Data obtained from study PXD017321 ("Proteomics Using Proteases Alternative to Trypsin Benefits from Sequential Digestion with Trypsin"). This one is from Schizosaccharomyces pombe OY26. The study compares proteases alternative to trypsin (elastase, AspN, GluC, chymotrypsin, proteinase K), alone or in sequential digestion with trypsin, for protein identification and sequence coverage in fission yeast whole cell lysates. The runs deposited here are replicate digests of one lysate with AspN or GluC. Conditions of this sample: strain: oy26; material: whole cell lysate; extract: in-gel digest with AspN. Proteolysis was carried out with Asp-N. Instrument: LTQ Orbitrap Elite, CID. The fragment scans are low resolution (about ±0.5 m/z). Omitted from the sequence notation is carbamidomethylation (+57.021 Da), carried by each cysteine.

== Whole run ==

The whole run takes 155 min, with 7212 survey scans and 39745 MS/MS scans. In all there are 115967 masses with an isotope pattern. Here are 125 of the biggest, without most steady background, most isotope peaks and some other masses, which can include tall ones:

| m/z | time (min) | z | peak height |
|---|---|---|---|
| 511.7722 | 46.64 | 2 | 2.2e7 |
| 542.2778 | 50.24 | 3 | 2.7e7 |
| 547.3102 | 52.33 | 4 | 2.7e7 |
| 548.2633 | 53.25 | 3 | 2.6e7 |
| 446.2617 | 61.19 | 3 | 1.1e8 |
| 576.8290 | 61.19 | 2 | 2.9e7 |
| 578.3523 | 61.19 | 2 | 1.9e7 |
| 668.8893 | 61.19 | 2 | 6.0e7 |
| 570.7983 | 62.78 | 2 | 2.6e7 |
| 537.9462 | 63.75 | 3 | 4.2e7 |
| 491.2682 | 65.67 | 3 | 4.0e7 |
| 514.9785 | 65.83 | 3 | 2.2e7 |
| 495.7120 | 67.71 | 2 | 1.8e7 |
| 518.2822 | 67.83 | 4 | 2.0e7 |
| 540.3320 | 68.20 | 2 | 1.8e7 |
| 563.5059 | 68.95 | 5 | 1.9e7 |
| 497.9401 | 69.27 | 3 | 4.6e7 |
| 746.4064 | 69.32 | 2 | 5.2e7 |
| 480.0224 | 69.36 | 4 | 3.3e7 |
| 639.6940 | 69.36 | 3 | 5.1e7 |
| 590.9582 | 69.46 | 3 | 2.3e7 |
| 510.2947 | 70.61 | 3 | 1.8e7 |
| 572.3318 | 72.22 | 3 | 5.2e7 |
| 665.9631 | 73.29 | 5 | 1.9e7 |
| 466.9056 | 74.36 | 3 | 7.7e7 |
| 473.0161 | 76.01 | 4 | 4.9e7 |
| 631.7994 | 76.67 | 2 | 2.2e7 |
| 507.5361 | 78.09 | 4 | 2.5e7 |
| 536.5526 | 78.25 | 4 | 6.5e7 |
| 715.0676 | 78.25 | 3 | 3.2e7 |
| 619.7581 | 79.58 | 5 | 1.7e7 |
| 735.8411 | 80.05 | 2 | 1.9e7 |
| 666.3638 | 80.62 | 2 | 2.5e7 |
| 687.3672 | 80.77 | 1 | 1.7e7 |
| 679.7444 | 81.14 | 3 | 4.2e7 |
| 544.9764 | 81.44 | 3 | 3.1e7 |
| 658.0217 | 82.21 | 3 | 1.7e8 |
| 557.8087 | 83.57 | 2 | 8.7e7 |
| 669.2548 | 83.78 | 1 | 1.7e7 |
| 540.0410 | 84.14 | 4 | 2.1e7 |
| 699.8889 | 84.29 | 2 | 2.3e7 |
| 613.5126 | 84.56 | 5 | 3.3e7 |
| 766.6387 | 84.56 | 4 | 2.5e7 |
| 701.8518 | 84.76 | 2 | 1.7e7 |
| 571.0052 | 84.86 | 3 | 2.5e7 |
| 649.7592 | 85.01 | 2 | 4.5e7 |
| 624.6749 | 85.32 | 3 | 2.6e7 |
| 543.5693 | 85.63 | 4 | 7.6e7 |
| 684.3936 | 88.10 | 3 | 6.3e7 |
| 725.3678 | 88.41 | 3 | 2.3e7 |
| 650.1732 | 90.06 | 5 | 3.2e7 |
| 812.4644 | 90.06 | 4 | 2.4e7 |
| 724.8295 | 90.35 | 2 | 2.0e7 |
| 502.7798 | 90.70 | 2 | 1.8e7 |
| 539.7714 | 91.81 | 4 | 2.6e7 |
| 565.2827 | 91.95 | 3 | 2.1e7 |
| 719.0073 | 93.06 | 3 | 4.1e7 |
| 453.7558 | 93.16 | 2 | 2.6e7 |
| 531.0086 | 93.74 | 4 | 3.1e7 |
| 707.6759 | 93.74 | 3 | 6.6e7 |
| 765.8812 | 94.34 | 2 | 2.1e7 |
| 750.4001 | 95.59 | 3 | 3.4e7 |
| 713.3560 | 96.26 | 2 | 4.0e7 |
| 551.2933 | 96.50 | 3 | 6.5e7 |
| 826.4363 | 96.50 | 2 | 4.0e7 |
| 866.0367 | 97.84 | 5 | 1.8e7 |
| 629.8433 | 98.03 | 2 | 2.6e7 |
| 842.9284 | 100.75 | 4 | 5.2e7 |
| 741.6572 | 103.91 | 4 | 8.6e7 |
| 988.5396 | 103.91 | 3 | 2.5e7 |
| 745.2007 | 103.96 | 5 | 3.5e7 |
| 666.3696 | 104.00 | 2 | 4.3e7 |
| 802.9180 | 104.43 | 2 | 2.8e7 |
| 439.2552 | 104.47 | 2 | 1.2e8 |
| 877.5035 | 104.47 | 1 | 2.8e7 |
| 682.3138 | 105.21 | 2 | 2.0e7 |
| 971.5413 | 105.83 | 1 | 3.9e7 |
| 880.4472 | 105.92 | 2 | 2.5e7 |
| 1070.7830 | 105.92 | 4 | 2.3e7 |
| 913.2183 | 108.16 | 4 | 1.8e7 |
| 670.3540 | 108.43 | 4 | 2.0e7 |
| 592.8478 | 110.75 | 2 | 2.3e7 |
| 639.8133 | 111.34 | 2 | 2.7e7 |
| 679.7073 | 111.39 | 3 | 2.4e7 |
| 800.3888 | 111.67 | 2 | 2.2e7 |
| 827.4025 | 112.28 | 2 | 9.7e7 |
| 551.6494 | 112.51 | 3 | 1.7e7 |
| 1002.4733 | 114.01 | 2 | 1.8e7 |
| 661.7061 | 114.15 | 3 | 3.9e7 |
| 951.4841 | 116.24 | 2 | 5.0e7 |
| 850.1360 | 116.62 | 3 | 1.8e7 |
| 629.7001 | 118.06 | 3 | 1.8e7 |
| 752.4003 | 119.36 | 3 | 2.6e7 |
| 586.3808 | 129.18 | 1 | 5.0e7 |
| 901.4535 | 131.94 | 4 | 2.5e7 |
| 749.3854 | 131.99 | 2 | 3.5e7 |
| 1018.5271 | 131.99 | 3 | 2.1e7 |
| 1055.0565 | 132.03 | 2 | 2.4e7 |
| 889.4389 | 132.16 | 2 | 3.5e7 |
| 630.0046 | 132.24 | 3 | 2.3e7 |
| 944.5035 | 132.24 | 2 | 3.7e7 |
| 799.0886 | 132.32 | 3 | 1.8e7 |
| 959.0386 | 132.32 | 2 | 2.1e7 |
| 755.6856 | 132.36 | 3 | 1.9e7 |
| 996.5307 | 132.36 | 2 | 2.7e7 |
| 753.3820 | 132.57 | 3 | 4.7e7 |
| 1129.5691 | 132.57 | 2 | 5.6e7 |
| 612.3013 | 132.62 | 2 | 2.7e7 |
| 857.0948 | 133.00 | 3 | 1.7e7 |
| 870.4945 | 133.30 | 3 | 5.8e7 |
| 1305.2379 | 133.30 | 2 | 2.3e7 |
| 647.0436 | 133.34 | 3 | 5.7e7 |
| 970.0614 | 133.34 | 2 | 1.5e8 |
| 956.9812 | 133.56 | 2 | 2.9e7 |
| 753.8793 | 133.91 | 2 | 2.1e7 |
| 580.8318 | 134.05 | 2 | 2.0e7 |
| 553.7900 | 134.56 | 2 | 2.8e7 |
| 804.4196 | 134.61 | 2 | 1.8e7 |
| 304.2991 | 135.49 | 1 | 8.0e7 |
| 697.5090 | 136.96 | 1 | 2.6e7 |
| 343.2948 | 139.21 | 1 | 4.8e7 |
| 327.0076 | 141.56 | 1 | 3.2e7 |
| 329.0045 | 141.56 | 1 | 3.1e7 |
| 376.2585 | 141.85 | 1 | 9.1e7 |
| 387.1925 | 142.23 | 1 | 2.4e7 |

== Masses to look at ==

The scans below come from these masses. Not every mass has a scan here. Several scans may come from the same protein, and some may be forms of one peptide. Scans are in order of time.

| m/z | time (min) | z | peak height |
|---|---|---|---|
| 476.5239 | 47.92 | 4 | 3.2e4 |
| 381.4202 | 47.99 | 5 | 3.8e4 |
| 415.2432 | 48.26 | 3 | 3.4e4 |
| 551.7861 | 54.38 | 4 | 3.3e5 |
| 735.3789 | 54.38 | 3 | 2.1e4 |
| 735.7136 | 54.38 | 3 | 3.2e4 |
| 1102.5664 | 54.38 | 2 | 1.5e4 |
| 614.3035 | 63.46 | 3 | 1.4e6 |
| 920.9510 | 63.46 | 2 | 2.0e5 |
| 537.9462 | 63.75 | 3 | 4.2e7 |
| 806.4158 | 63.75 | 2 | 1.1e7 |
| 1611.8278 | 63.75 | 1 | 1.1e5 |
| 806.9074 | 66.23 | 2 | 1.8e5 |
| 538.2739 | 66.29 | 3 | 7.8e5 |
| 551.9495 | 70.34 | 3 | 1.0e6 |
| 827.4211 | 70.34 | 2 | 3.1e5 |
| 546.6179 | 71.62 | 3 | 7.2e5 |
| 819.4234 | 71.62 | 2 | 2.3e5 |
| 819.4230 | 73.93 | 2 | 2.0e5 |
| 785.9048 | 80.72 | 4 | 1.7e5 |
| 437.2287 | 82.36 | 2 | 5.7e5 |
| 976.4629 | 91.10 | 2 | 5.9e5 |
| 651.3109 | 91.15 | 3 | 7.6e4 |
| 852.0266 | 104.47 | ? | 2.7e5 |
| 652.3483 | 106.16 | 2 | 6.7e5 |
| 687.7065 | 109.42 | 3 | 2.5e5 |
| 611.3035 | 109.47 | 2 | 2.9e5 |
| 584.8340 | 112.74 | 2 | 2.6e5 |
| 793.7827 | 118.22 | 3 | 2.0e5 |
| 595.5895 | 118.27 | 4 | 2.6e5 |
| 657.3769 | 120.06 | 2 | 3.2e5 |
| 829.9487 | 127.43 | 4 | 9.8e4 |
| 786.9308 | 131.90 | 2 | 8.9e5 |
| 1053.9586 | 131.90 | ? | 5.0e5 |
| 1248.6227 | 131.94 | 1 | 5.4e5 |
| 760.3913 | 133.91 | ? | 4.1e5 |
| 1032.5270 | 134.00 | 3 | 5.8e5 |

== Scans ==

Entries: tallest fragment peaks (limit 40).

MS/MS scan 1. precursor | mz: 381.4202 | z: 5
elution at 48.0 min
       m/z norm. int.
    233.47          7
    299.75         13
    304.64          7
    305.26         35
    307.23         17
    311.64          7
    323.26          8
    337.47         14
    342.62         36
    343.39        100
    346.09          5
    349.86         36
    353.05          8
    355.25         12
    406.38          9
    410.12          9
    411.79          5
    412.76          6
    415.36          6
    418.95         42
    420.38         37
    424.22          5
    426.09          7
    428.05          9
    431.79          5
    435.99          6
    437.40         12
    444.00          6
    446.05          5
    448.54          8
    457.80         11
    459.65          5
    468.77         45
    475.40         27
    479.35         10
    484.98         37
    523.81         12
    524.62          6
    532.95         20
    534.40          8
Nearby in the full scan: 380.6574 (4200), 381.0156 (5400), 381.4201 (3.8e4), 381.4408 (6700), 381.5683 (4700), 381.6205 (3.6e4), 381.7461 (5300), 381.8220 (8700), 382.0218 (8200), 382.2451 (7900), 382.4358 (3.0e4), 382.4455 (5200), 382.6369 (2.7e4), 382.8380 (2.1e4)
Peptide matches: {"DRGRQLLEVTHPRGRL": 0.90}
From: 2-hydroxyacyl-CoA lyase (hac1, Q9Y7M1)
Ion assignments: 299.75 is y_5++, 307.23 is b_5++, 418.95 is y_7++, 420.38 is b_7++, 468.77 is y_8++, 484.98 is b_8++, 532.95 is y_9++, 534.40 is b_9++

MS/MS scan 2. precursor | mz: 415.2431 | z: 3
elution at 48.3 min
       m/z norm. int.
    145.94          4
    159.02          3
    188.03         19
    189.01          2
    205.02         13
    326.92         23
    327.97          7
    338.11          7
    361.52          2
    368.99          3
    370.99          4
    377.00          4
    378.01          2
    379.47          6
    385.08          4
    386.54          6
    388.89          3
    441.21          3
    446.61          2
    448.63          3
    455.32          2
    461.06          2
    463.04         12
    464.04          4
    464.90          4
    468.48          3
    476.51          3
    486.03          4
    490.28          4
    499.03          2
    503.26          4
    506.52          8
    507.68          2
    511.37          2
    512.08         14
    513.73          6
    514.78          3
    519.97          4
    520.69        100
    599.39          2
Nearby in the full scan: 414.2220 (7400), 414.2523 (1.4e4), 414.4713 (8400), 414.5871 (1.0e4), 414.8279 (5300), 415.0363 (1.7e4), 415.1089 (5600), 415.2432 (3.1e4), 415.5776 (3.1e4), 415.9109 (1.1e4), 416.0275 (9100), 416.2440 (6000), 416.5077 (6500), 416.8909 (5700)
Peptide matches: {"DNKKIKAQIW": 0.99}
From: GTP-binding protein ypt3 (ypt3, P17610)
Ion assignments: 159.02 is Imm-W, 188.03 is y_1-NH3, 205.02 is y_1, 520.69 is b_9++, 599.39 is b_5

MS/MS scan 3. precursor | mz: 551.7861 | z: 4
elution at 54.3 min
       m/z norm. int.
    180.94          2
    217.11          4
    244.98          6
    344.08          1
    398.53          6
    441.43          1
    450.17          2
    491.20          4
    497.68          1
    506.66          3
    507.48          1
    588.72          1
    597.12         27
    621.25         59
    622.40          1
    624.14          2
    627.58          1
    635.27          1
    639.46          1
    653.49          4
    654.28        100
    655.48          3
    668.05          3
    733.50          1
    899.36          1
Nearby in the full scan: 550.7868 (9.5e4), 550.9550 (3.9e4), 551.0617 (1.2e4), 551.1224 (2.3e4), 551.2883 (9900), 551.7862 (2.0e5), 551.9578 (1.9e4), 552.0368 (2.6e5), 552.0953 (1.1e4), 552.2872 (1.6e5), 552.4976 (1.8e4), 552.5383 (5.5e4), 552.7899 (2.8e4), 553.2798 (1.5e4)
Peptide matches: {"DEVARPACIPDSVKTRRAY": 0.90}
From: Probable nucleolar GTP-binding protein 1 (nog1, O94659)
Ion assignments: 217.11 is a_2, 244.98 is b_2, 398.53 is y_10+++, 450.17 is b_8++, 491.20 is y_8++, 506.66 is b_9++, 597.12 is y_10++, 621.25 is y_16+++, 653.49 is y_11++, 654.28 is y_17+++, 668.05 is b_6

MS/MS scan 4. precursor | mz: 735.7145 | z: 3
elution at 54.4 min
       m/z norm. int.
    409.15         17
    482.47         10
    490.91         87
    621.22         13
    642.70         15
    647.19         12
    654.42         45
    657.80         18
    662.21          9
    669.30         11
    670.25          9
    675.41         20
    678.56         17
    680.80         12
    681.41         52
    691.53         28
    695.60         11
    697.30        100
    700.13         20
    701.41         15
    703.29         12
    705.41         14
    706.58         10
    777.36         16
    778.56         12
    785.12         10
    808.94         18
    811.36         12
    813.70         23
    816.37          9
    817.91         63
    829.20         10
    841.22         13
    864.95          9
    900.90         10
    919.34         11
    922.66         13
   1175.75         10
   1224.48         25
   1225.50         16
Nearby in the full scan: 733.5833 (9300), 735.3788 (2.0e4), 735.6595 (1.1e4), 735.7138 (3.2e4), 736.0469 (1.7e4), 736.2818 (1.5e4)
Peptide matches: {"DEVARPACIPDSVKTRRAY selected as M+1": 0.60}
From: Probable nucleolar GTP-binding protein 1 (nog1, O94659), if the peptide is right
Ion assignments: 409.15 is y_3, 490.91 is y_8++, 621.22 is y_16+++, 654.42 is y_17+++, 777.36 is y_6-NH3, 811.36 is b_15-H2O++, 817.91 is y_14++, 1224.48 is b_11, 1225.50 is b_11 isotope

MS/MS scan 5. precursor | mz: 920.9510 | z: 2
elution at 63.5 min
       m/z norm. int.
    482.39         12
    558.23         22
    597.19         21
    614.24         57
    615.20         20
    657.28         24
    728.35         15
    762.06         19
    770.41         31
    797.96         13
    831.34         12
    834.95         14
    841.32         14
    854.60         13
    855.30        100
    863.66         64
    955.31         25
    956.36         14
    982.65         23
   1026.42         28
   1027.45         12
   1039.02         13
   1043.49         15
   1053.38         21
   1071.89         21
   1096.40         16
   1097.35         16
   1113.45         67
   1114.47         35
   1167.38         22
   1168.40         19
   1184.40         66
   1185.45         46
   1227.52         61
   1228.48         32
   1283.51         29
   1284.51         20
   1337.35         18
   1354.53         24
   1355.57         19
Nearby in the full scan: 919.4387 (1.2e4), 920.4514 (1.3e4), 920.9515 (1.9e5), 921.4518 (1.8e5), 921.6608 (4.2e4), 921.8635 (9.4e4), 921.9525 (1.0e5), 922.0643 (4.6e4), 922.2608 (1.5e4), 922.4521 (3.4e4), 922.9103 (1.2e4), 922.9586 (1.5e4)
Peptide matches: {"DWGKAVASANARPPTADN": 0.99}
From: Probable pyruvate decarboxylase Pdc101 (pdc101, Q92345)
Ion assignments: 558.23 is b_5, 597.19 is y_6-NH3, 614.24 is y_6, 615.20 is y_6 isotope, 657.28 is b_6, 728.35 is b_7, 770.41 is y_7, 841.32 is y_8, 863.66 is y_17++, 955.31 is y_9, 956.36 is y_9 isotope, 1026.42 is y_10, 1027.45 is y_10 isotope, 1043.49 is a_11, 1053.38 is b_11-H2O, 1096.40 is y_11-NH3, 1113.45 is y_11, 1114.47 is y_11 isotope, 1184.40 is y_12, 1185.45 is y_12 isotope, 1227.52 is b_12, 1228.48 is b_12 isotope, 1283.51 is y_13, 1284.51 is y_13 isotope, 1354.53 is y_14, 1355.57 is y_14 isotope

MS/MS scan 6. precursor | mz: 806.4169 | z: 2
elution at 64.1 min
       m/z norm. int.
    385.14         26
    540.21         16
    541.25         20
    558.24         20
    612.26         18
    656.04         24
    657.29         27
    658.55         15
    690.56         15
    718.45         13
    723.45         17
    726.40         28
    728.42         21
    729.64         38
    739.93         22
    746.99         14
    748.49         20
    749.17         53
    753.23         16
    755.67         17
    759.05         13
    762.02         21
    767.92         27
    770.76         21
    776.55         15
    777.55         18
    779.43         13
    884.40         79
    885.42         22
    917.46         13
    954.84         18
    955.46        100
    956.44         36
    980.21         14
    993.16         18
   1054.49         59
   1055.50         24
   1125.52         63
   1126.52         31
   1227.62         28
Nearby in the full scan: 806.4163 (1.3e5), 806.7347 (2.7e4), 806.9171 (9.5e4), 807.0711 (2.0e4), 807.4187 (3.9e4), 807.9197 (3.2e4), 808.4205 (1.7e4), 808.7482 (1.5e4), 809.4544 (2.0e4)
Relative to scan 5, the neutral mass is about 229.07 Da lighter. Shared peaks include scan 5's b_5, b_6, b_7 and b_12. Shifted by that mass: that scan's y_6 to 385.14 (y_4 here), y_7 to 541.25 (y_5 here), y_8 to 612.26 (y_6 here), y_9 to 726.40 (y_7 here), y_11 to 884.40 (y_9 here).
Peptide matches: {"DWGKAVASANARPPTA": 0.99}
From: Probable pyruvate decarboxylase Pdc101 (pdc101, Q92345)
Ion assignments: 385.14 is y_4, 540.21 is b_5-H2O, 541.25 is y_5, 558.24 is b_5, 612.26 is y_6, 656.04 is y_14++, 657.29 is b_6, 726.40 is y_7, 728.42 is b_7, 749.17 is y_15++, 762.02 is b_15++, 884.40 is y_9, 885.42 is y_9 isotope, 955.46 is y_10, 956.44 is y_10 isotope, 1054.49 is y_11, 1055.50 is y_11 isotope, 1125.52 is y_12, 1126.52 is y_12 isotope, 1227.62 is b_12

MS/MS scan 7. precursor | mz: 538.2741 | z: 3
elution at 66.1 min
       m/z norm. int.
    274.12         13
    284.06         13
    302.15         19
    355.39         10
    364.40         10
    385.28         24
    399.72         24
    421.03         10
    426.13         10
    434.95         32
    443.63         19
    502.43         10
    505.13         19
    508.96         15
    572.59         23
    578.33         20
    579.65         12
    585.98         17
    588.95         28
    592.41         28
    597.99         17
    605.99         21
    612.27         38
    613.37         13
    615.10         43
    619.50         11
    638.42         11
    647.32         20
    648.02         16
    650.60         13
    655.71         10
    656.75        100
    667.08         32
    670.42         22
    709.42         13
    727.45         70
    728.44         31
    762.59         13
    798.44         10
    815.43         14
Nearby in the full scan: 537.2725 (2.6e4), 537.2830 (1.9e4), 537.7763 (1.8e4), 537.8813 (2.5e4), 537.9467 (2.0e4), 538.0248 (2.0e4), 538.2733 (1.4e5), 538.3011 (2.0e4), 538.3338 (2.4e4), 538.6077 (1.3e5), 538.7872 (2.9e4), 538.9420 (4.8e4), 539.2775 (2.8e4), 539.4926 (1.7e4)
Peptide matches: {"DWGKAVASAN(+0.98)ARPPTA": 0.90}
From: Probable pyruvate decarboxylase Pdc101 (pdc101, Q92345)
Ion assignments: 274.12 is a_2, 302.15 is b_2, 364.40 is y_7++, 385.28 is y_4, 443.63 is b_9++ or y_9++, 605.99 is b_12-H2O++, 612.27 is y_6, 613.37 is y_6 isotope, 615.10 is b_12++, 656.75 is y_14++, 709.42 is y_7-H2O, 727.45 is y_7, 762.59 is b_15++, 798.44 is y_8, 815.43 is b_8

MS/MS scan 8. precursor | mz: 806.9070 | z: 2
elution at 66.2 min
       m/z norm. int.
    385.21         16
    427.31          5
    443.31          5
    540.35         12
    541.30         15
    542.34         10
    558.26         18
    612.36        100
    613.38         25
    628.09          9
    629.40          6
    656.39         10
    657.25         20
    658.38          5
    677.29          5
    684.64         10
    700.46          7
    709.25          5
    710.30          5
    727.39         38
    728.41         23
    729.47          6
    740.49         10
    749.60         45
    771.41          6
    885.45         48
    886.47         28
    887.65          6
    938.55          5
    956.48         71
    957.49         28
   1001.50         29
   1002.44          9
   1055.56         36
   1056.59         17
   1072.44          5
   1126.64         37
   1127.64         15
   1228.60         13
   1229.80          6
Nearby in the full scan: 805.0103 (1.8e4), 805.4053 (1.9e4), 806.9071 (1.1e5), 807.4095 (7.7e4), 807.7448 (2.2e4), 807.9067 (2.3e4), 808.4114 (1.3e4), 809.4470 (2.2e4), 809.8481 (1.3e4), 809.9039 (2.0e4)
The same neutral mass as scan 7, in a different charge state and at about the same time. Shared peaks include scan 7's y_4, y_6, y_7 and y_14++.
Peptide matches: {"DWGKAVASAN(+0.98)ARPPTA": 0.99}
From: Probable pyruvate decarboxylase Pdc101 (pdc101, Q92345)
Ion assignments: 385.21 is y_4, 443.31 is y_9++, 540.35 is b_5-H2O, 541.30 is y_5, 558.26 is b_5, 612.36 is y_6, 613.38 is y_6 isotope, 628.09 is y_13++, 629.40 is a_6, 656.39 is y_14++, 657.25 is b_6, 658.38 is b_6 isotope, 700.46 is a_7, 709.25 is y_7-H2O, 727.39 is y_7, 728.41 is b_7, 729.47 is b_7 isotope, 740.49 is y_15-H2O++, 749.60 is y_15++, 885.45 is y_9, 886.47 is b_9, 887.65 is b_9 isotope, 938.55 is y_10-H2O, 956.48 is y_10, 957.49 is y_10 isotope, 1001.50 is b_10, 1002.44 is b_10 isotope, 1055.56 is y_11, 1056.59 is y_11 isotope, 1072.44 is b_11, 1126.64 is y_12, 1127.64 is y_12 isotope, 1228.60 is b_12, 1229.80 is b_12 isotope

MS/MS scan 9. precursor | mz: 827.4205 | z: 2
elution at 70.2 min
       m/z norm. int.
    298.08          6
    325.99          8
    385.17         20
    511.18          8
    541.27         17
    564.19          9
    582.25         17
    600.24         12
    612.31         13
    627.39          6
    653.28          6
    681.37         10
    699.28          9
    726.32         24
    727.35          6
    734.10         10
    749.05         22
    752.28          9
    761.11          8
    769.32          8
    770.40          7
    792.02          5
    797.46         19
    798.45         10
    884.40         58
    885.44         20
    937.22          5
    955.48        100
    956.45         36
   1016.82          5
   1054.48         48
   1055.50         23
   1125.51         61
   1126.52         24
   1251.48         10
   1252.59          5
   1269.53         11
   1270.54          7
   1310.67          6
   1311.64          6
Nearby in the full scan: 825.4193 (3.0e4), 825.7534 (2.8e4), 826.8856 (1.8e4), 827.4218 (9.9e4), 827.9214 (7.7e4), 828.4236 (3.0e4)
Compared with scan 6, this peptide measures about 42.01 Da heavier. Shared peaks include scan 6's y_5, y_6, y_7, y_9, y_10, y_11, y_12 and y_15++. Moved by the same mass: that scan's b_5 to 600.24, b_6 to 699.28, b_12 to 1269.53.
Peptide matches: {"(+42.01)-DWGKAVASANARPPTA": 0.80}
From: Probable pyruvate decarboxylase Pdc101 (pdc101, Q92345), if the peptide is right
Ion assignments: 325.99 is b_2-H2O, 385.17 is y_4, 511.18 is b_4-H2O, 541.27 is y_5, 582.25 is b_5-H2O, 600.24 is b_5, 612.31 is y_6, 627.39 is y_13++, 681.37 is b_6-H2O, 699.28 is b_6, 726.32 is y_7, 727.35 is y_7 isotope, 749.05 is y_15++, 752.28 is b_7-H2O, 797.46 is y_8, 798.45 is y_8 isotope, 884.40 is y_9, 885.44 is y_9 isotope, 955.48 is y_10, 956.45 is y_10 isotope, 1054.48 is y_11, 1055.50 is y_11 isotope, 1125.51 is y_12, 1126.52 is y_12 isotope, 1251.48 is b_12-H2O, 1269.53 is b_12, 1270.54 is b_12 isotope, 1310.67 is y_14, 1311.64 is y_14 isotope

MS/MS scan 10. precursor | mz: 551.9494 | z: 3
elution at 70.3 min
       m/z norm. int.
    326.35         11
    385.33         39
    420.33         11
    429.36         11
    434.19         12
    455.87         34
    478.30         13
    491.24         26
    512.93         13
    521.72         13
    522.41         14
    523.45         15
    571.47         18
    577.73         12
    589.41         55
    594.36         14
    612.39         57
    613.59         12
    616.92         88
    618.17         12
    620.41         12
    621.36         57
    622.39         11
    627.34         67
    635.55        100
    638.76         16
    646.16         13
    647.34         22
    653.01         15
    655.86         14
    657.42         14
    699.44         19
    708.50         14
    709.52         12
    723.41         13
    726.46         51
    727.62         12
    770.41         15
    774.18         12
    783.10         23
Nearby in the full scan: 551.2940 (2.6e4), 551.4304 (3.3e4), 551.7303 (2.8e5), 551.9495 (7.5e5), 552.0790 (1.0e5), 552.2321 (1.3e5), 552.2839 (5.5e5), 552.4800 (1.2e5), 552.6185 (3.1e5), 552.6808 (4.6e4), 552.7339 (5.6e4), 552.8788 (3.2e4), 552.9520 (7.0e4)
Against scan 6, this peptide measures about 42.01 Da heavier. Shared peaks include that scan's y_4, y_6, y_7 and y_14++. Shifted by that mass, divided by the ion's charge: that scan's b_6 to 699.44, b_7 to 770.41, b_15++ to 783.10.
Peptide matches: {"(+42.01)-DWGKAVASANARPPTA": 0.80}
From: Probable pyruvate decarboxylase Pdc101 (pdc101, Q92345), if the peptide is right
Ion assignments: 385.33 is y_4, 429.36 is b_8++, 455.87 is b_9-H2O++, 478.30 is y_10++, 512.93 is b_10-H2O++, 521.72 is b_10++, 594.36 is y_6-H2O, 612.39 is y_6, 613.59 is y_6 isotope, 627.34 is y_13++, 635.55 is b_12++, 655.86 is y_14++, 699.44 is b_6, 726.46 is y_7, 727.62 is y_7 isotope, 770.41 is b_7, 783.10 is b_15++

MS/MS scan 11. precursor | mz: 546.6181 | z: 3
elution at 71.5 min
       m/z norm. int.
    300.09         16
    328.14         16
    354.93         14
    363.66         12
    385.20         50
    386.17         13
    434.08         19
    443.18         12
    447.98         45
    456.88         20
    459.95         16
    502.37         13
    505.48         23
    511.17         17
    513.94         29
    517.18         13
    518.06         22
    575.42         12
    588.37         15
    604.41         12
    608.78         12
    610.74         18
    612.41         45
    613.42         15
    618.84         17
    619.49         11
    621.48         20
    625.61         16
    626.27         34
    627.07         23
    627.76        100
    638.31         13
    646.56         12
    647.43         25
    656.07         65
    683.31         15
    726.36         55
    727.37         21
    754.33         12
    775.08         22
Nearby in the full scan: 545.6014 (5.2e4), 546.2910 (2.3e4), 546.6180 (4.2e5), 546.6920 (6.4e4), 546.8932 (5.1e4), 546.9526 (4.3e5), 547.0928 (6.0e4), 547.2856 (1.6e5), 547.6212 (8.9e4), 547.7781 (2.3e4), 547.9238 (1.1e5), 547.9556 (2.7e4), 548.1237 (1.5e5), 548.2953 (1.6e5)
Relative to scan 6, this peptide measures about 26.01 Da heavier. Shared peaks include that scan's y_6, y_7 and y_14++. Shifted by that mass, divided by the ion's charge: scan 6's b_6 to 683.31, b_7 to 754.33, b_15++ to 775.08.
Peptide matches: {"(+26.02)-DWGKAVASANARPPTA": 0.85}
From: Probable pyruvate decarboxylase Pdc101 (pdc101, Q92345)
Ion assignments: 328.14 is b_2, 363.66 is y_7++, 385.20 is y_4 or b_3, 447.98 is b_9-H2O++, 456.88 is b_9++, 513.94 is b_10++, 612.41 is y_6, 613.42 is y_6 isotope, 627.76 is y_13++ or b_12++, 656.07 is y_14++, 683.31 is b_6, 726.36 is y_7, 727.37 is y_7 isotope, 754.33 is b_7, 775.08 is b_15++

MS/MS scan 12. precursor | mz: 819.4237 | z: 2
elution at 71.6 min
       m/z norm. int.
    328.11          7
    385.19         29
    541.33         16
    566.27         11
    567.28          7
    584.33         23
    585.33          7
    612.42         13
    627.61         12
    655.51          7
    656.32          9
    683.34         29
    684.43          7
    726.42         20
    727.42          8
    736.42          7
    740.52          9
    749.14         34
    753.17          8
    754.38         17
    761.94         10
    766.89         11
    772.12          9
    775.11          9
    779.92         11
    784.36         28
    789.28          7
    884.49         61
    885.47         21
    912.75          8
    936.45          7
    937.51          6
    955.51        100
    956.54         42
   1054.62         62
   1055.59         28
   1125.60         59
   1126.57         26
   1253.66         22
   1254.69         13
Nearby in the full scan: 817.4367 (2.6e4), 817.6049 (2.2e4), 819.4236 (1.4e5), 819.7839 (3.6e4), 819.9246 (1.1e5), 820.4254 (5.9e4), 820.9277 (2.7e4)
Same neutral mass as scan 11, at another charge and at about the same time. Shared peaks include that scan's b_2, b_6, b_7, b_15++, y_6 and y_7.
Peptide matches: {"(+26.02)-DWGKAVASANARPPTA": 0.65}
From: Probable pyruvate decarboxylase Pdc101 (pdc101, Q92345), if the peptide is right
Ion assignments: 328.11 is b_2, 385.19 is b_3 or y_4, 541.33 is y_5, 566.27 is b_5-H2O, 584.33 is b_5, 585.33 is b_5 isotope, 612.42 is y_6, 627.61 is y_13++ or b_12++, 655.51 is a_6, 683.34 is b_6, 684.43 is b_6 isotope, 726.42 is y_7, 727.42 is y_7 isotope, 736.42 is b_7-H2O, 749.14 is y_15++, 754.38 is b_7, 775.11 is b_15++, 884.49 is y_9, 885.47 is y_9 isotope, 955.51 is y_10, 956.54 is y_10 isotope, 1054.62 is y_11, 1055.59 is y_11 isotope, 1125.60 is y_12, 1126.57 is y_12 isotope, 1253.66 is b_12 or y_13

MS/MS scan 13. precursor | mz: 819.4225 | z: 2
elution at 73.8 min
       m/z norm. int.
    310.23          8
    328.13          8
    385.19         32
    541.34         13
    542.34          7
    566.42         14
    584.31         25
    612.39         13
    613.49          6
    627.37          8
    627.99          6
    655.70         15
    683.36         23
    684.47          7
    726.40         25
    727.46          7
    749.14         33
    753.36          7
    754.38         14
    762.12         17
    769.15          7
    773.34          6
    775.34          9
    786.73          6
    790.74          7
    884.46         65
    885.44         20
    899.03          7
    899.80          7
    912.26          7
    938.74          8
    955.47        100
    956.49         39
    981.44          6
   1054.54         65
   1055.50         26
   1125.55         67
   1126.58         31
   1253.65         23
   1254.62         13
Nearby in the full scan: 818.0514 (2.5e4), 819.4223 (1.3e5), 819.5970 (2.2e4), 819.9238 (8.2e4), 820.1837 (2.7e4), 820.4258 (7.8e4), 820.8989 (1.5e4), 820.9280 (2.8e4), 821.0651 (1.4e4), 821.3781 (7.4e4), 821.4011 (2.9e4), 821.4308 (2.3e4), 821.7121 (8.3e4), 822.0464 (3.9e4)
Same neutral mass as scan 11, at another charge, but 2 min later. Recurring here: scan 11's b_2, b_6, b_7, y_6 and y_7.
Peptide matches: {"(+26.02)-DWGKAVASANARPPTA": 0.75}
From: Probable pyruvate decarboxylase Pdc101 (pdc101, Q92345), if the peptide is right
Ion assignments: 310.23 is b_2-H2O, 328.13 is b_2, 385.19 is y_4 or b_3, 541.34 is y_5, 566.42 is b_5-H2O, 584.31 is b_5, 612.39 is y_6, 613.49 is y_6 isotope, 683.36 is b_6, 684.47 is b_6 isotope, 726.40 is y_7, 727.46 is y_7 isotope, 749.14 is y_15++, 754.38 is b_7, 884.46 is y_9, 885.44 is y_9 isotope, 955.47 is y_10, 956.49 is y_10 isotope, 1054.54 is y_11, 1055.50 is y_11 isotope, 1125.55 is y_12, 1126.58 is y_12 isotope, 1253.65 is y_13 or b_12

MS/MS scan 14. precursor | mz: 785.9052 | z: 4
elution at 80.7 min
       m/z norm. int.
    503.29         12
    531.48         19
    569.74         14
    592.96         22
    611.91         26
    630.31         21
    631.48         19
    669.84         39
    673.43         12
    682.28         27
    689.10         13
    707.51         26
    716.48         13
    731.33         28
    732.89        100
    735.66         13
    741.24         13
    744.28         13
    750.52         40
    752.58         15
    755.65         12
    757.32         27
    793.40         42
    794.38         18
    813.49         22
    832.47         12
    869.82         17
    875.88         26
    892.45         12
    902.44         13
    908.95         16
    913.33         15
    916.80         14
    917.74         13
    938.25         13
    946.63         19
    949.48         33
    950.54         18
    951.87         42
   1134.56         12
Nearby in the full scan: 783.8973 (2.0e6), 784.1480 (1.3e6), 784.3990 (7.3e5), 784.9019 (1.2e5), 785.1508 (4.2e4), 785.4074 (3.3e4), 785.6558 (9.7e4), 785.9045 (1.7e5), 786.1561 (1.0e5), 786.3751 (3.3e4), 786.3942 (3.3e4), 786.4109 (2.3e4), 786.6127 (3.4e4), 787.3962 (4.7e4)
Peptide matches: {"DANDPNRRILARDIEAANGGAGVYNVELR selected as M+1": 0.80, "DANDPNRRILARDIEAAN(+0.98)GGAGVYNVELR": 0.05}
Deamidation and a 13C precursor both add about 1 Da.
From: Probable nucleolar GTP-binding protein 1 (nog1, O94659)
Ion assignments for the leading candidate: 630.31 is y_5, 793.40 is y_6, 794.38 is y_6 isotope, 892.45 is y_7, 946.63 is b_17++, 949.48 is y_8, 950.54 is y_8 isotope, 1134.56 is y_11

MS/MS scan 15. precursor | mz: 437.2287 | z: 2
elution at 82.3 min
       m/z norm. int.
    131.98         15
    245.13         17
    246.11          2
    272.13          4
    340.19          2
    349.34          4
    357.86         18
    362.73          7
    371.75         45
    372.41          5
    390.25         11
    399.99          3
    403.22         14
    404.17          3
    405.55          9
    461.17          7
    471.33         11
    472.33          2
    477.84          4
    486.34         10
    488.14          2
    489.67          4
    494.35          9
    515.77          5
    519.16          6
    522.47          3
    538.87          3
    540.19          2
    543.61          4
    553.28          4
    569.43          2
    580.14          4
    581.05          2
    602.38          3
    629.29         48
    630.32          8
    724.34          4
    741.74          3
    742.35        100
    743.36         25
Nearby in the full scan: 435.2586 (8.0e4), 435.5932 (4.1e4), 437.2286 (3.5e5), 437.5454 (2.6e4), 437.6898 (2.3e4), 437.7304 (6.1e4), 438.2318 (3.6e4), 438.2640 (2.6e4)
Peptide matches: {"DRMPELL": 0.98}
From: Probable nucleolar GTP-binding protein 1 (nog1, O94659)
Ion assignments: 131.98 is y_1, 245.13 is y_2, 272.13 is b_2, 371.75 is b_6++, 403.22 is b_3, 404.17 is b_3 isotope, 471.33 is y_4, 602.38 is y_5, 629.29 is b_5, 630.32 is b_5 isotope, 724.34 is b_6-H2O, 742.35 is b_6, 743.36 is b_6 isotope

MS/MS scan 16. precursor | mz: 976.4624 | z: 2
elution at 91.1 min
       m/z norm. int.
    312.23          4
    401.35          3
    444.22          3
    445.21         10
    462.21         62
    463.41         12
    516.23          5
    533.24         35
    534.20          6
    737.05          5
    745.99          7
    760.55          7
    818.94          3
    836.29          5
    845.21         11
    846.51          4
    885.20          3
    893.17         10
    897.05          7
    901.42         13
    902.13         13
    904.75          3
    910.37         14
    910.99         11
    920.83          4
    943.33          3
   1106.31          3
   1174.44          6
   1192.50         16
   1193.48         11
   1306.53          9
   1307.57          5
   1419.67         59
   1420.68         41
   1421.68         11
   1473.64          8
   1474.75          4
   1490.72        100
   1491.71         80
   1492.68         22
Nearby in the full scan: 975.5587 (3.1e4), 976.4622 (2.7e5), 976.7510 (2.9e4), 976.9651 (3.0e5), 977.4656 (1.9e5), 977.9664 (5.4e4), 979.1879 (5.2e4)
Peptide matches: {"DDGVHPTAGQTLNIAPTMN": 0.90}
From: GTP-binding protein ypt3 (ypt3, P17610)
Ion assignments: 444.22 is y_4-H2O, 445.21 is y_4-NH3, 462.21 is y_4, 463.41 is y_4 isotope, 516.23 is y_5-NH3, 533.24 is y_5, 534.20 is y_5 isotope, 745.99 is b_15++, 760.55 is y_7, 845.21 is b_17++, 901.42 is b_18-H2O++, 1174.44 is b_12-H2O, 1192.50 is b_12, 1193.48 is b_12 isotope, 1306.53 is b_13, 1307.57 is b_13 isotope, 1419.67 is b_14, 1420.68 is b_14 isotope, 1473.64 is b_15-NH3, 1474.75 is b_15-NH3 isotope, 1490.72 is b_15, 1491.71 is b_15 isotope

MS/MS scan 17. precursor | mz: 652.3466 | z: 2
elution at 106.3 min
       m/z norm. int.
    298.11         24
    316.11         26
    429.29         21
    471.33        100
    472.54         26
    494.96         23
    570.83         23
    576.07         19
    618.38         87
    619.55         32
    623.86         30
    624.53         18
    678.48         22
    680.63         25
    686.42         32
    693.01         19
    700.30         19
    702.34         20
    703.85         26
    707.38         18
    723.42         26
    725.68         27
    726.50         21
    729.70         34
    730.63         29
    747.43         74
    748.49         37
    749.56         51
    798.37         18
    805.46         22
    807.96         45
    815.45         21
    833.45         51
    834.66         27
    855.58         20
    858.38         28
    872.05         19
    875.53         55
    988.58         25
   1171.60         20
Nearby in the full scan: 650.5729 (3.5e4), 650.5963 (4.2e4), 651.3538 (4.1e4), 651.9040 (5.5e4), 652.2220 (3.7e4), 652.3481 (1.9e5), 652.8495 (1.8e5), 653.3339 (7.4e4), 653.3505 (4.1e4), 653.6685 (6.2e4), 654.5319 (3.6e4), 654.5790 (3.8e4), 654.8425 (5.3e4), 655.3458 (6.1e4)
Peptide matches: {"DSILQEFPKLN": 0.99}
From: Probable nucleolar GTP-binding protein 1 (nog1, O94659)
Ion assignments: 298.11 is b_3-H2O, 316.11 is b_3, 429.29 is b_4, 471.33 is y_4, 494.96 is y_8++, 618.38 is y_5, 619.55 is y_5 isotope, 686.42 is b_6, 747.43 is y_6, 748.49 is y_6 isotope, 805.46 is a_7, 815.45 is b_7-H2O, 833.45 is b_7, 875.53 is y_7, 988.58 is y_8, 1171.60 is b_10

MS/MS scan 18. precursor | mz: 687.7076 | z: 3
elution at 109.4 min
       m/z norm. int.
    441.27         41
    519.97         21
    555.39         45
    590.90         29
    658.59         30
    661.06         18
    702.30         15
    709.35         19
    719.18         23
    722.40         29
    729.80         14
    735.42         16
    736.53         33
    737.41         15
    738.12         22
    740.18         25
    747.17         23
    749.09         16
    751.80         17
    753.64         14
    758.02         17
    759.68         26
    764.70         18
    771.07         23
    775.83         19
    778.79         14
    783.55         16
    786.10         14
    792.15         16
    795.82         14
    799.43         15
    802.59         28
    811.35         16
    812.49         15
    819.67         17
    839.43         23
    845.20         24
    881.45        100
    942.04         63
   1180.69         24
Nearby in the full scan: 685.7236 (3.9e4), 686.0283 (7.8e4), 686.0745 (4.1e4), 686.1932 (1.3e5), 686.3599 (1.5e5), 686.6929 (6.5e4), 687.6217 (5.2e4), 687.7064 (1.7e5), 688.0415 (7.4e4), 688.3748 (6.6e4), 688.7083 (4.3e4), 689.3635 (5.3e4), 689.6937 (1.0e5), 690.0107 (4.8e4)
Peptide matches: {"DLKIENVLLAAPNSYKLC": 0.90}
From: Protein kinase domain-containing protein ppk38 (ppk38, Q9UU85)
Ion assignments: 441.27 is y_7++, 519.97 is b_9++, 555.39 is b_10++, 590.90 is b_11++ or b_16+++, 740.18 is b_14++, 881.45 is y_7, 942.04 is b_17++, 1180.69 is b_11

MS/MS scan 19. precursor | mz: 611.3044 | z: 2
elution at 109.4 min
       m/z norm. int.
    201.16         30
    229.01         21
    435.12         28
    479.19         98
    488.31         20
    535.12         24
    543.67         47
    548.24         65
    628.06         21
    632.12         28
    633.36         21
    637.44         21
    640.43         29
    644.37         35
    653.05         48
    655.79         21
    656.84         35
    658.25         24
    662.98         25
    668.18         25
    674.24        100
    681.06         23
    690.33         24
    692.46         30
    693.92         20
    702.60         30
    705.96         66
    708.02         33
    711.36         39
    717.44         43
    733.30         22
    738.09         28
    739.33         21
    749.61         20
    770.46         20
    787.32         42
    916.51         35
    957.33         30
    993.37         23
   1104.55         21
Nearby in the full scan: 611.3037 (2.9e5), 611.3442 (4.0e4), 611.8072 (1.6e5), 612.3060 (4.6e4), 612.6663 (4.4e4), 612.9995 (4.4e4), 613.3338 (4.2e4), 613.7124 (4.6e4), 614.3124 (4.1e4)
Peptide matches: {"DLPANYIESTV": 0.99}
From: 2-hydroxyacyl-CoA lyase (hac1, Q9Y7M1)
Ion assignments: 201.16 is a_2 or y_2-H2O, 229.01 is b_2, 435.12 is y_4, 548.24 is y_5, 674.24 is b_6, 711.36 is y_6, 787.32 is b_7, 916.51 is b_8, 993.37 is y_9, 1104.55 is b_10

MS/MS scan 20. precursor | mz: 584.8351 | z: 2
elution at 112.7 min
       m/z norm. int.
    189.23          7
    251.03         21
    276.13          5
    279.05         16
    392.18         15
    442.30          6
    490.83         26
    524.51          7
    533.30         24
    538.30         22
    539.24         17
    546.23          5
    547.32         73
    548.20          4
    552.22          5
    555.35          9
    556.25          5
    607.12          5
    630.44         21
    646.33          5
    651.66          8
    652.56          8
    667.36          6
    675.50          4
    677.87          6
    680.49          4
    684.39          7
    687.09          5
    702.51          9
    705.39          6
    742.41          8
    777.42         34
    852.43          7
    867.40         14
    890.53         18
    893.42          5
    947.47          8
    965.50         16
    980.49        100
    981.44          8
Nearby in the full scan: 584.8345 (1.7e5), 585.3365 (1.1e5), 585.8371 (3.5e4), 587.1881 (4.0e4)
Peptide matches: {"DYLFKTVLIG": 0.99}
From: GTP-binding protein ypt3 (ypt3, P17610)
Ion assignments: 189.23 is y_2, 251.03 is a_2, 279.05 is b_2, 392.18 is b_3, 490.83 is b_8++, 539.24 is b_4, 547.32 is b_9++, 630.44 is y_6, 667.36 is b_5, 777.42 is y_7, 867.40 is b_7, 890.53 is y_8, 980.49 is b_8, 981.44 is b_8 isotope

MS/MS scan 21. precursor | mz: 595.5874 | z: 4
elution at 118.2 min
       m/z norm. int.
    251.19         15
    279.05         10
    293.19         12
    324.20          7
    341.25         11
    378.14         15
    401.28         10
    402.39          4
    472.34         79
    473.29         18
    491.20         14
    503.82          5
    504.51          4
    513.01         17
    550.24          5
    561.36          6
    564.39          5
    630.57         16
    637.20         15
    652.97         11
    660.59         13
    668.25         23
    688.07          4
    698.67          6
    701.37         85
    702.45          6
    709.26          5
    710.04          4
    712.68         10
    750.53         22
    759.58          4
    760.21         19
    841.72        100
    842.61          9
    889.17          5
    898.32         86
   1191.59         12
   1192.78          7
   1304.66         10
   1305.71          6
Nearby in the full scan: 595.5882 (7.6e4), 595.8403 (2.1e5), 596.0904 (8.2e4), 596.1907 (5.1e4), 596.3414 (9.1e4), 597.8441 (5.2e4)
Peptide matches: {"DYVIPMTKKVEVDYLLARLL": 0.99}
From: Chorismate mutase (aro7, O13739)
Ion assignments: 251.19 is a_2, 279.05 is b_2, 293.19 is y_5++, 378.14 is b_3, 401.28 is y_3, 472.34 is y_4, 473.29 is y_4 isotope, 491.20 is b_4, 561.36 is b_14+++, 630.57 is y_16+++, 652.97 is b_11++, 660.59 is b_17+++, 668.25 is y_17+++, 701.37 is y_18+++ or b_6-H2O, 712.68 is b_18+++, 760.21 is b_13++, 841.72 is b_14++, 889.17 is b_15-H2O++, 898.32 is b_15++, 1304.66 is b_11, 1305.71 is b_11 isotope

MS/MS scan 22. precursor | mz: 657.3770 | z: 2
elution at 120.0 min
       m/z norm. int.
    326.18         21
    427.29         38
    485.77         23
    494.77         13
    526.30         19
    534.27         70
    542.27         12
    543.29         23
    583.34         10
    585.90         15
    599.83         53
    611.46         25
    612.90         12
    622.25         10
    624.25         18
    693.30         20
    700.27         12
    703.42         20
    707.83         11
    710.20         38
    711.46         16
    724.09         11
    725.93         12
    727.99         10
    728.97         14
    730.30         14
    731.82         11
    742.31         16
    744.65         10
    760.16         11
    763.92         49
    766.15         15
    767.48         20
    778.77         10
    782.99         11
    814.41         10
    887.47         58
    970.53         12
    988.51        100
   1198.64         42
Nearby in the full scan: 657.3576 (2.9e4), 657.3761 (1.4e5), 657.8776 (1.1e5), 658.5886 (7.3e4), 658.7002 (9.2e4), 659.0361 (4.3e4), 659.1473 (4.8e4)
Peptide matches: {"(+42.01)-ATAVFKNITPIP": 0.90}
From: Probable nucleolar GTP-binding protein 1 (nog1, O94659)
Ion assignments: 326.18 is y_3, 427.29 is y_4, 494.77 is b_9++, 543.29 is b_10++, 599.83 is b_11++, 887.47 is b_8, 970.53 is b_9-H2O, 988.51 is b_9, 1198.64 is b_11

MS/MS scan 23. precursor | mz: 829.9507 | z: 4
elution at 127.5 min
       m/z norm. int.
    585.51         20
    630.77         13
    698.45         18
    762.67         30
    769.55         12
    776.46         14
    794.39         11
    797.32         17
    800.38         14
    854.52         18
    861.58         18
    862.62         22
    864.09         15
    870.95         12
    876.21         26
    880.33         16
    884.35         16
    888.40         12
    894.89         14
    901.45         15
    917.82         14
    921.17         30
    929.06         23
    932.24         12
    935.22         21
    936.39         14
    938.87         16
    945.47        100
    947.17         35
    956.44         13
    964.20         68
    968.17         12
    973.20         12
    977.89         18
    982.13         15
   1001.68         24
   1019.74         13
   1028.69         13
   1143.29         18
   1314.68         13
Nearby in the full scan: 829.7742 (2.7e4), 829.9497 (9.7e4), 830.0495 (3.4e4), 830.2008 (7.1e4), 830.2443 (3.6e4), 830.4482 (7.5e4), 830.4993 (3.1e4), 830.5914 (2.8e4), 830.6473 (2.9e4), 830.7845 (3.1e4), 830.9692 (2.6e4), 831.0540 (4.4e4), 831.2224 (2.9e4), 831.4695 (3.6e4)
Peptide matches: {"DCVASIYKDYVIPMTKKVEVDYLLARLL selected as M+1": 0.60}
From: Chorismate mutase (aro7, O13739), if the peptide is right
Ion assignments: 585.51 is y_5, 698.45 is y_6, 861.58 is y_7, 945.47 is y_16++, 1001.68 is y_17++, 1314.68 is b_11

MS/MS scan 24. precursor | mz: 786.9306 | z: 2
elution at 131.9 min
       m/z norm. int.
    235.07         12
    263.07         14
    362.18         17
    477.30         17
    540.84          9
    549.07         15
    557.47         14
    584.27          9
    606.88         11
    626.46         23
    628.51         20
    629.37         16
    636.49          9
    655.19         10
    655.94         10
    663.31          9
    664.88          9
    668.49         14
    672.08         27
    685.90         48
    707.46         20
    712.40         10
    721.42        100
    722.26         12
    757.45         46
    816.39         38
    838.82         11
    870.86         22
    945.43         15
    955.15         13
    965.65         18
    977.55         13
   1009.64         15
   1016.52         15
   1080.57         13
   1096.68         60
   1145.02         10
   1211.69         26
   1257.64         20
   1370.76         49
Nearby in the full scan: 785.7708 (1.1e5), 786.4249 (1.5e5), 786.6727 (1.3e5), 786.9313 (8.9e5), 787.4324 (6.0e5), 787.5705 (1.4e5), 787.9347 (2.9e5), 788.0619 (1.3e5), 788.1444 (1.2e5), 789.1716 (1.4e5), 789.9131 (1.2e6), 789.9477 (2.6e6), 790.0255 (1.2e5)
Peptide matches: {"DFVDPEIEAKLLAL": 0.99}
From: Probable nucleolar GTP-binding protein 1 (nog1, O94659)
Ion assignments: 235.07 is a_2, 263.07 is b_2, 362.18 is b_3, 477.30 is b_4, 549.07 is y_10++, 557.47 is y_5, 628.51 is y_6, 655.94 is y_12++, 685.90 is b_12++, 721.42 is b_13++, 757.45 is y_7, 816.39 is b_7, 945.43 is b_8, 1016.52 is b_9, 1096.68 is y_10, 1211.69 is y_11, 1257.64 is b_11, 1370.76 is b_12

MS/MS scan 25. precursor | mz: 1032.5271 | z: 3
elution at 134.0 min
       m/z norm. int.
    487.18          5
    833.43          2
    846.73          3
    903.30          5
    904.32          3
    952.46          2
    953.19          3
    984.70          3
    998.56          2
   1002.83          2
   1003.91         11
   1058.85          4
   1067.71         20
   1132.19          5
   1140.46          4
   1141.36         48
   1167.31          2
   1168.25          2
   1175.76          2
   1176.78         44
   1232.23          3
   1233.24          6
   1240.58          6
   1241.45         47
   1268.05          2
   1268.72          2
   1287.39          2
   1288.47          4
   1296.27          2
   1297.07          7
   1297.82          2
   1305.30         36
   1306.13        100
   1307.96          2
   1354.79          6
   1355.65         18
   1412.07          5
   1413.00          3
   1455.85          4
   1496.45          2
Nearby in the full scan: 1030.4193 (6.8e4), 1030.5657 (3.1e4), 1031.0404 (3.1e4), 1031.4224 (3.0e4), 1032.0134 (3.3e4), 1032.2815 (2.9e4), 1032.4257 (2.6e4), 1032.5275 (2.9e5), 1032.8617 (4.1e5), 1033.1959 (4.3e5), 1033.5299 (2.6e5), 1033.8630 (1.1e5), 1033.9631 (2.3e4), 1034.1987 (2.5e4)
Peptide matches: {"DASNVEEAFQTVLTEIFRIVSNRSLEAG": 0.90}
From: GTP-binding protein ypt3 (ypt3, P17610)
Ion assignments: 487.18 is b_5, 833.43 is y_8, 846.73 is y_15++, 952.46 is y_17++, 1240.58 is y_22++, 1296.27 is y_23-H2O++, 1305.30 is y_23++, 1412.07 is y_25++

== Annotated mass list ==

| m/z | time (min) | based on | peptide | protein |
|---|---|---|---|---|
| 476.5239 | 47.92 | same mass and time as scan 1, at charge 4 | DRGRQLLEVTHPRGRL | hac1 |
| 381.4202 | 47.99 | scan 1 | DRGRQLLEVTHPRGRL | hac1 |
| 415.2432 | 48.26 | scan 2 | DNKKIKAQIW | ypt3 |
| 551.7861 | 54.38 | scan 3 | DEVARPACIPDSVKTRRAY | nog1 |
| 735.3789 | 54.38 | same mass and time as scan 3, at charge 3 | DEVARPACIPDSVKTRRAY | nog1 |
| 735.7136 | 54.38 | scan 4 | DEVARPACIPDSVKTRRAY selected as M+1 (uncertain) | nog1, if the peptide is right |
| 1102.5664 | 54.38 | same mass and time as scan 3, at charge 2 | DEVARPACIPDSVKTRRAY | nog1 |
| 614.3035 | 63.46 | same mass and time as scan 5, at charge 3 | DWGKAVASANARPPTADN | pdc101 |
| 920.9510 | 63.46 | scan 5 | DWGKAVASANARPPTADN | pdc101 |
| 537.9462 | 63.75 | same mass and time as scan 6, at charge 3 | DWGKAVASANARPPTA | pdc101 |
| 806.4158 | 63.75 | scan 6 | DWGKAVASANARPPTA | pdc101 |
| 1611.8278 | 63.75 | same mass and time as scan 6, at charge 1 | DWGKAVASANARPPTA | pdc101 |
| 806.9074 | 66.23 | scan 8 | DWGKAVASAN(+0.98)ARPPTA | pdc101 |
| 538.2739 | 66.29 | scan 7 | DWGKAVASAN(+0.98)ARPPTA | pdc101 |
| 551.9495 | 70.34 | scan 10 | (+42.01)-DWGKAVASANARPPTA (uncertain) | pdc101, if the peptide is right |
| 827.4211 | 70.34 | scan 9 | (+42.01)-DWGKAVASANARPPTA (uncertain) | pdc101, if the peptide is right |
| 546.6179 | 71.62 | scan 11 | (+26.02)-DWGKAVASANARPPTA | pdc101 |
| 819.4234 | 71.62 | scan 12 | (+26.02)-DWGKAVASANARPPTA (uncertain) | pdc101, if the peptide is right |
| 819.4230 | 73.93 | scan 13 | (+26.02)-DWGKAVASANARPPTA (uncertain) | pdc101, if the peptide is right |
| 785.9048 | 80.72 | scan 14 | DANDPNRRILARDIEAANGGAGVYNVELR selected as M+1 (uncertain) | nog1 |
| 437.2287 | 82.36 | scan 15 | DRMPELL | nog1 |
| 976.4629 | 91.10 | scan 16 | DDGVHPTAGQTLNIAPTMN | ypt3 |
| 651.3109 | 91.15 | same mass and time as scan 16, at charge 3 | DDGVHPTAGQTLNIAPTMN | ypt3 |
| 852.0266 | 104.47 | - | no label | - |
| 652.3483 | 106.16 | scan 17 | DSILQEFPKLN | nog1 |
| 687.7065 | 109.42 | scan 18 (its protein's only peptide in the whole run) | DLKIENVLLAAPNSYKLC | ppk38 (rests on one peptide) |
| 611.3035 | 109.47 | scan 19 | DLPANYIESTV | hac1 |
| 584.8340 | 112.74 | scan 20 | DYLFKTVLIG | ypt3 |
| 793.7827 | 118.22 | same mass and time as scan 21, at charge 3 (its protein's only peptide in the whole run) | DYVIPMTKKVEVDYLLARLL | aro7 (rests on one peptide) |
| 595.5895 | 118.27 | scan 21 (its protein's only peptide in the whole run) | DYVIPMTKKVEVDYLLARLL | aro7 (rests on one peptide) |
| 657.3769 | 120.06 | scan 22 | (+42.01)-ATAVFKNITPIP | nog1 |
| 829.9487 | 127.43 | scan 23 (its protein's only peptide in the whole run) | DCVASIYKDYVIPMTKKVEVDYLLARLL selected as M+1 (uncertain) | aro7, if the peptide is right (rests on one peptide) |
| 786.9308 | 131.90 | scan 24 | DFVDPEIEAKLLAL | nog1 |
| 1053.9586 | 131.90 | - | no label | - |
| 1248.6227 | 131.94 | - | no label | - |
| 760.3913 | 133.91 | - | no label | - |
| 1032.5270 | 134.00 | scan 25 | DASNVEEAFQTVLTEIFRIVSNRSLEAG | ypt3 |

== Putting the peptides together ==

- Scans 1 and 19: 2 peptides of 2-hydroxyacyl-CoA lyase (hac1, Q9Y7M1). These scans cover residues 158-168 and 399-414 of its 568 residues.
- Scans 2, 16, 20 and 25: 4 peptides of GTP-binding protein ypt3 (ypt3, P17610). These scans cover residues 8-17, 55-64 and 156-202 of its 214 residues.
- Scans 3, 14, 15, 17, 22 and 24: 6 peptides of Probable nucleolar GTP-binding protein 1 (nog1, O94659). These scans cover residues 2-13, 63-73, 370-417, 430-436 and 443-456 of its 642 residues. Scan 4 may belong here too.
- Scans 5, 6, 7, 8 and 11: 2 peptides of Probable pyruvate decarboxylase Pdc101 (pdc101, Q92345). These scans cover residues 552-569 of its 569 residues. Scans 9, 10, 12 and 13 may belong here too.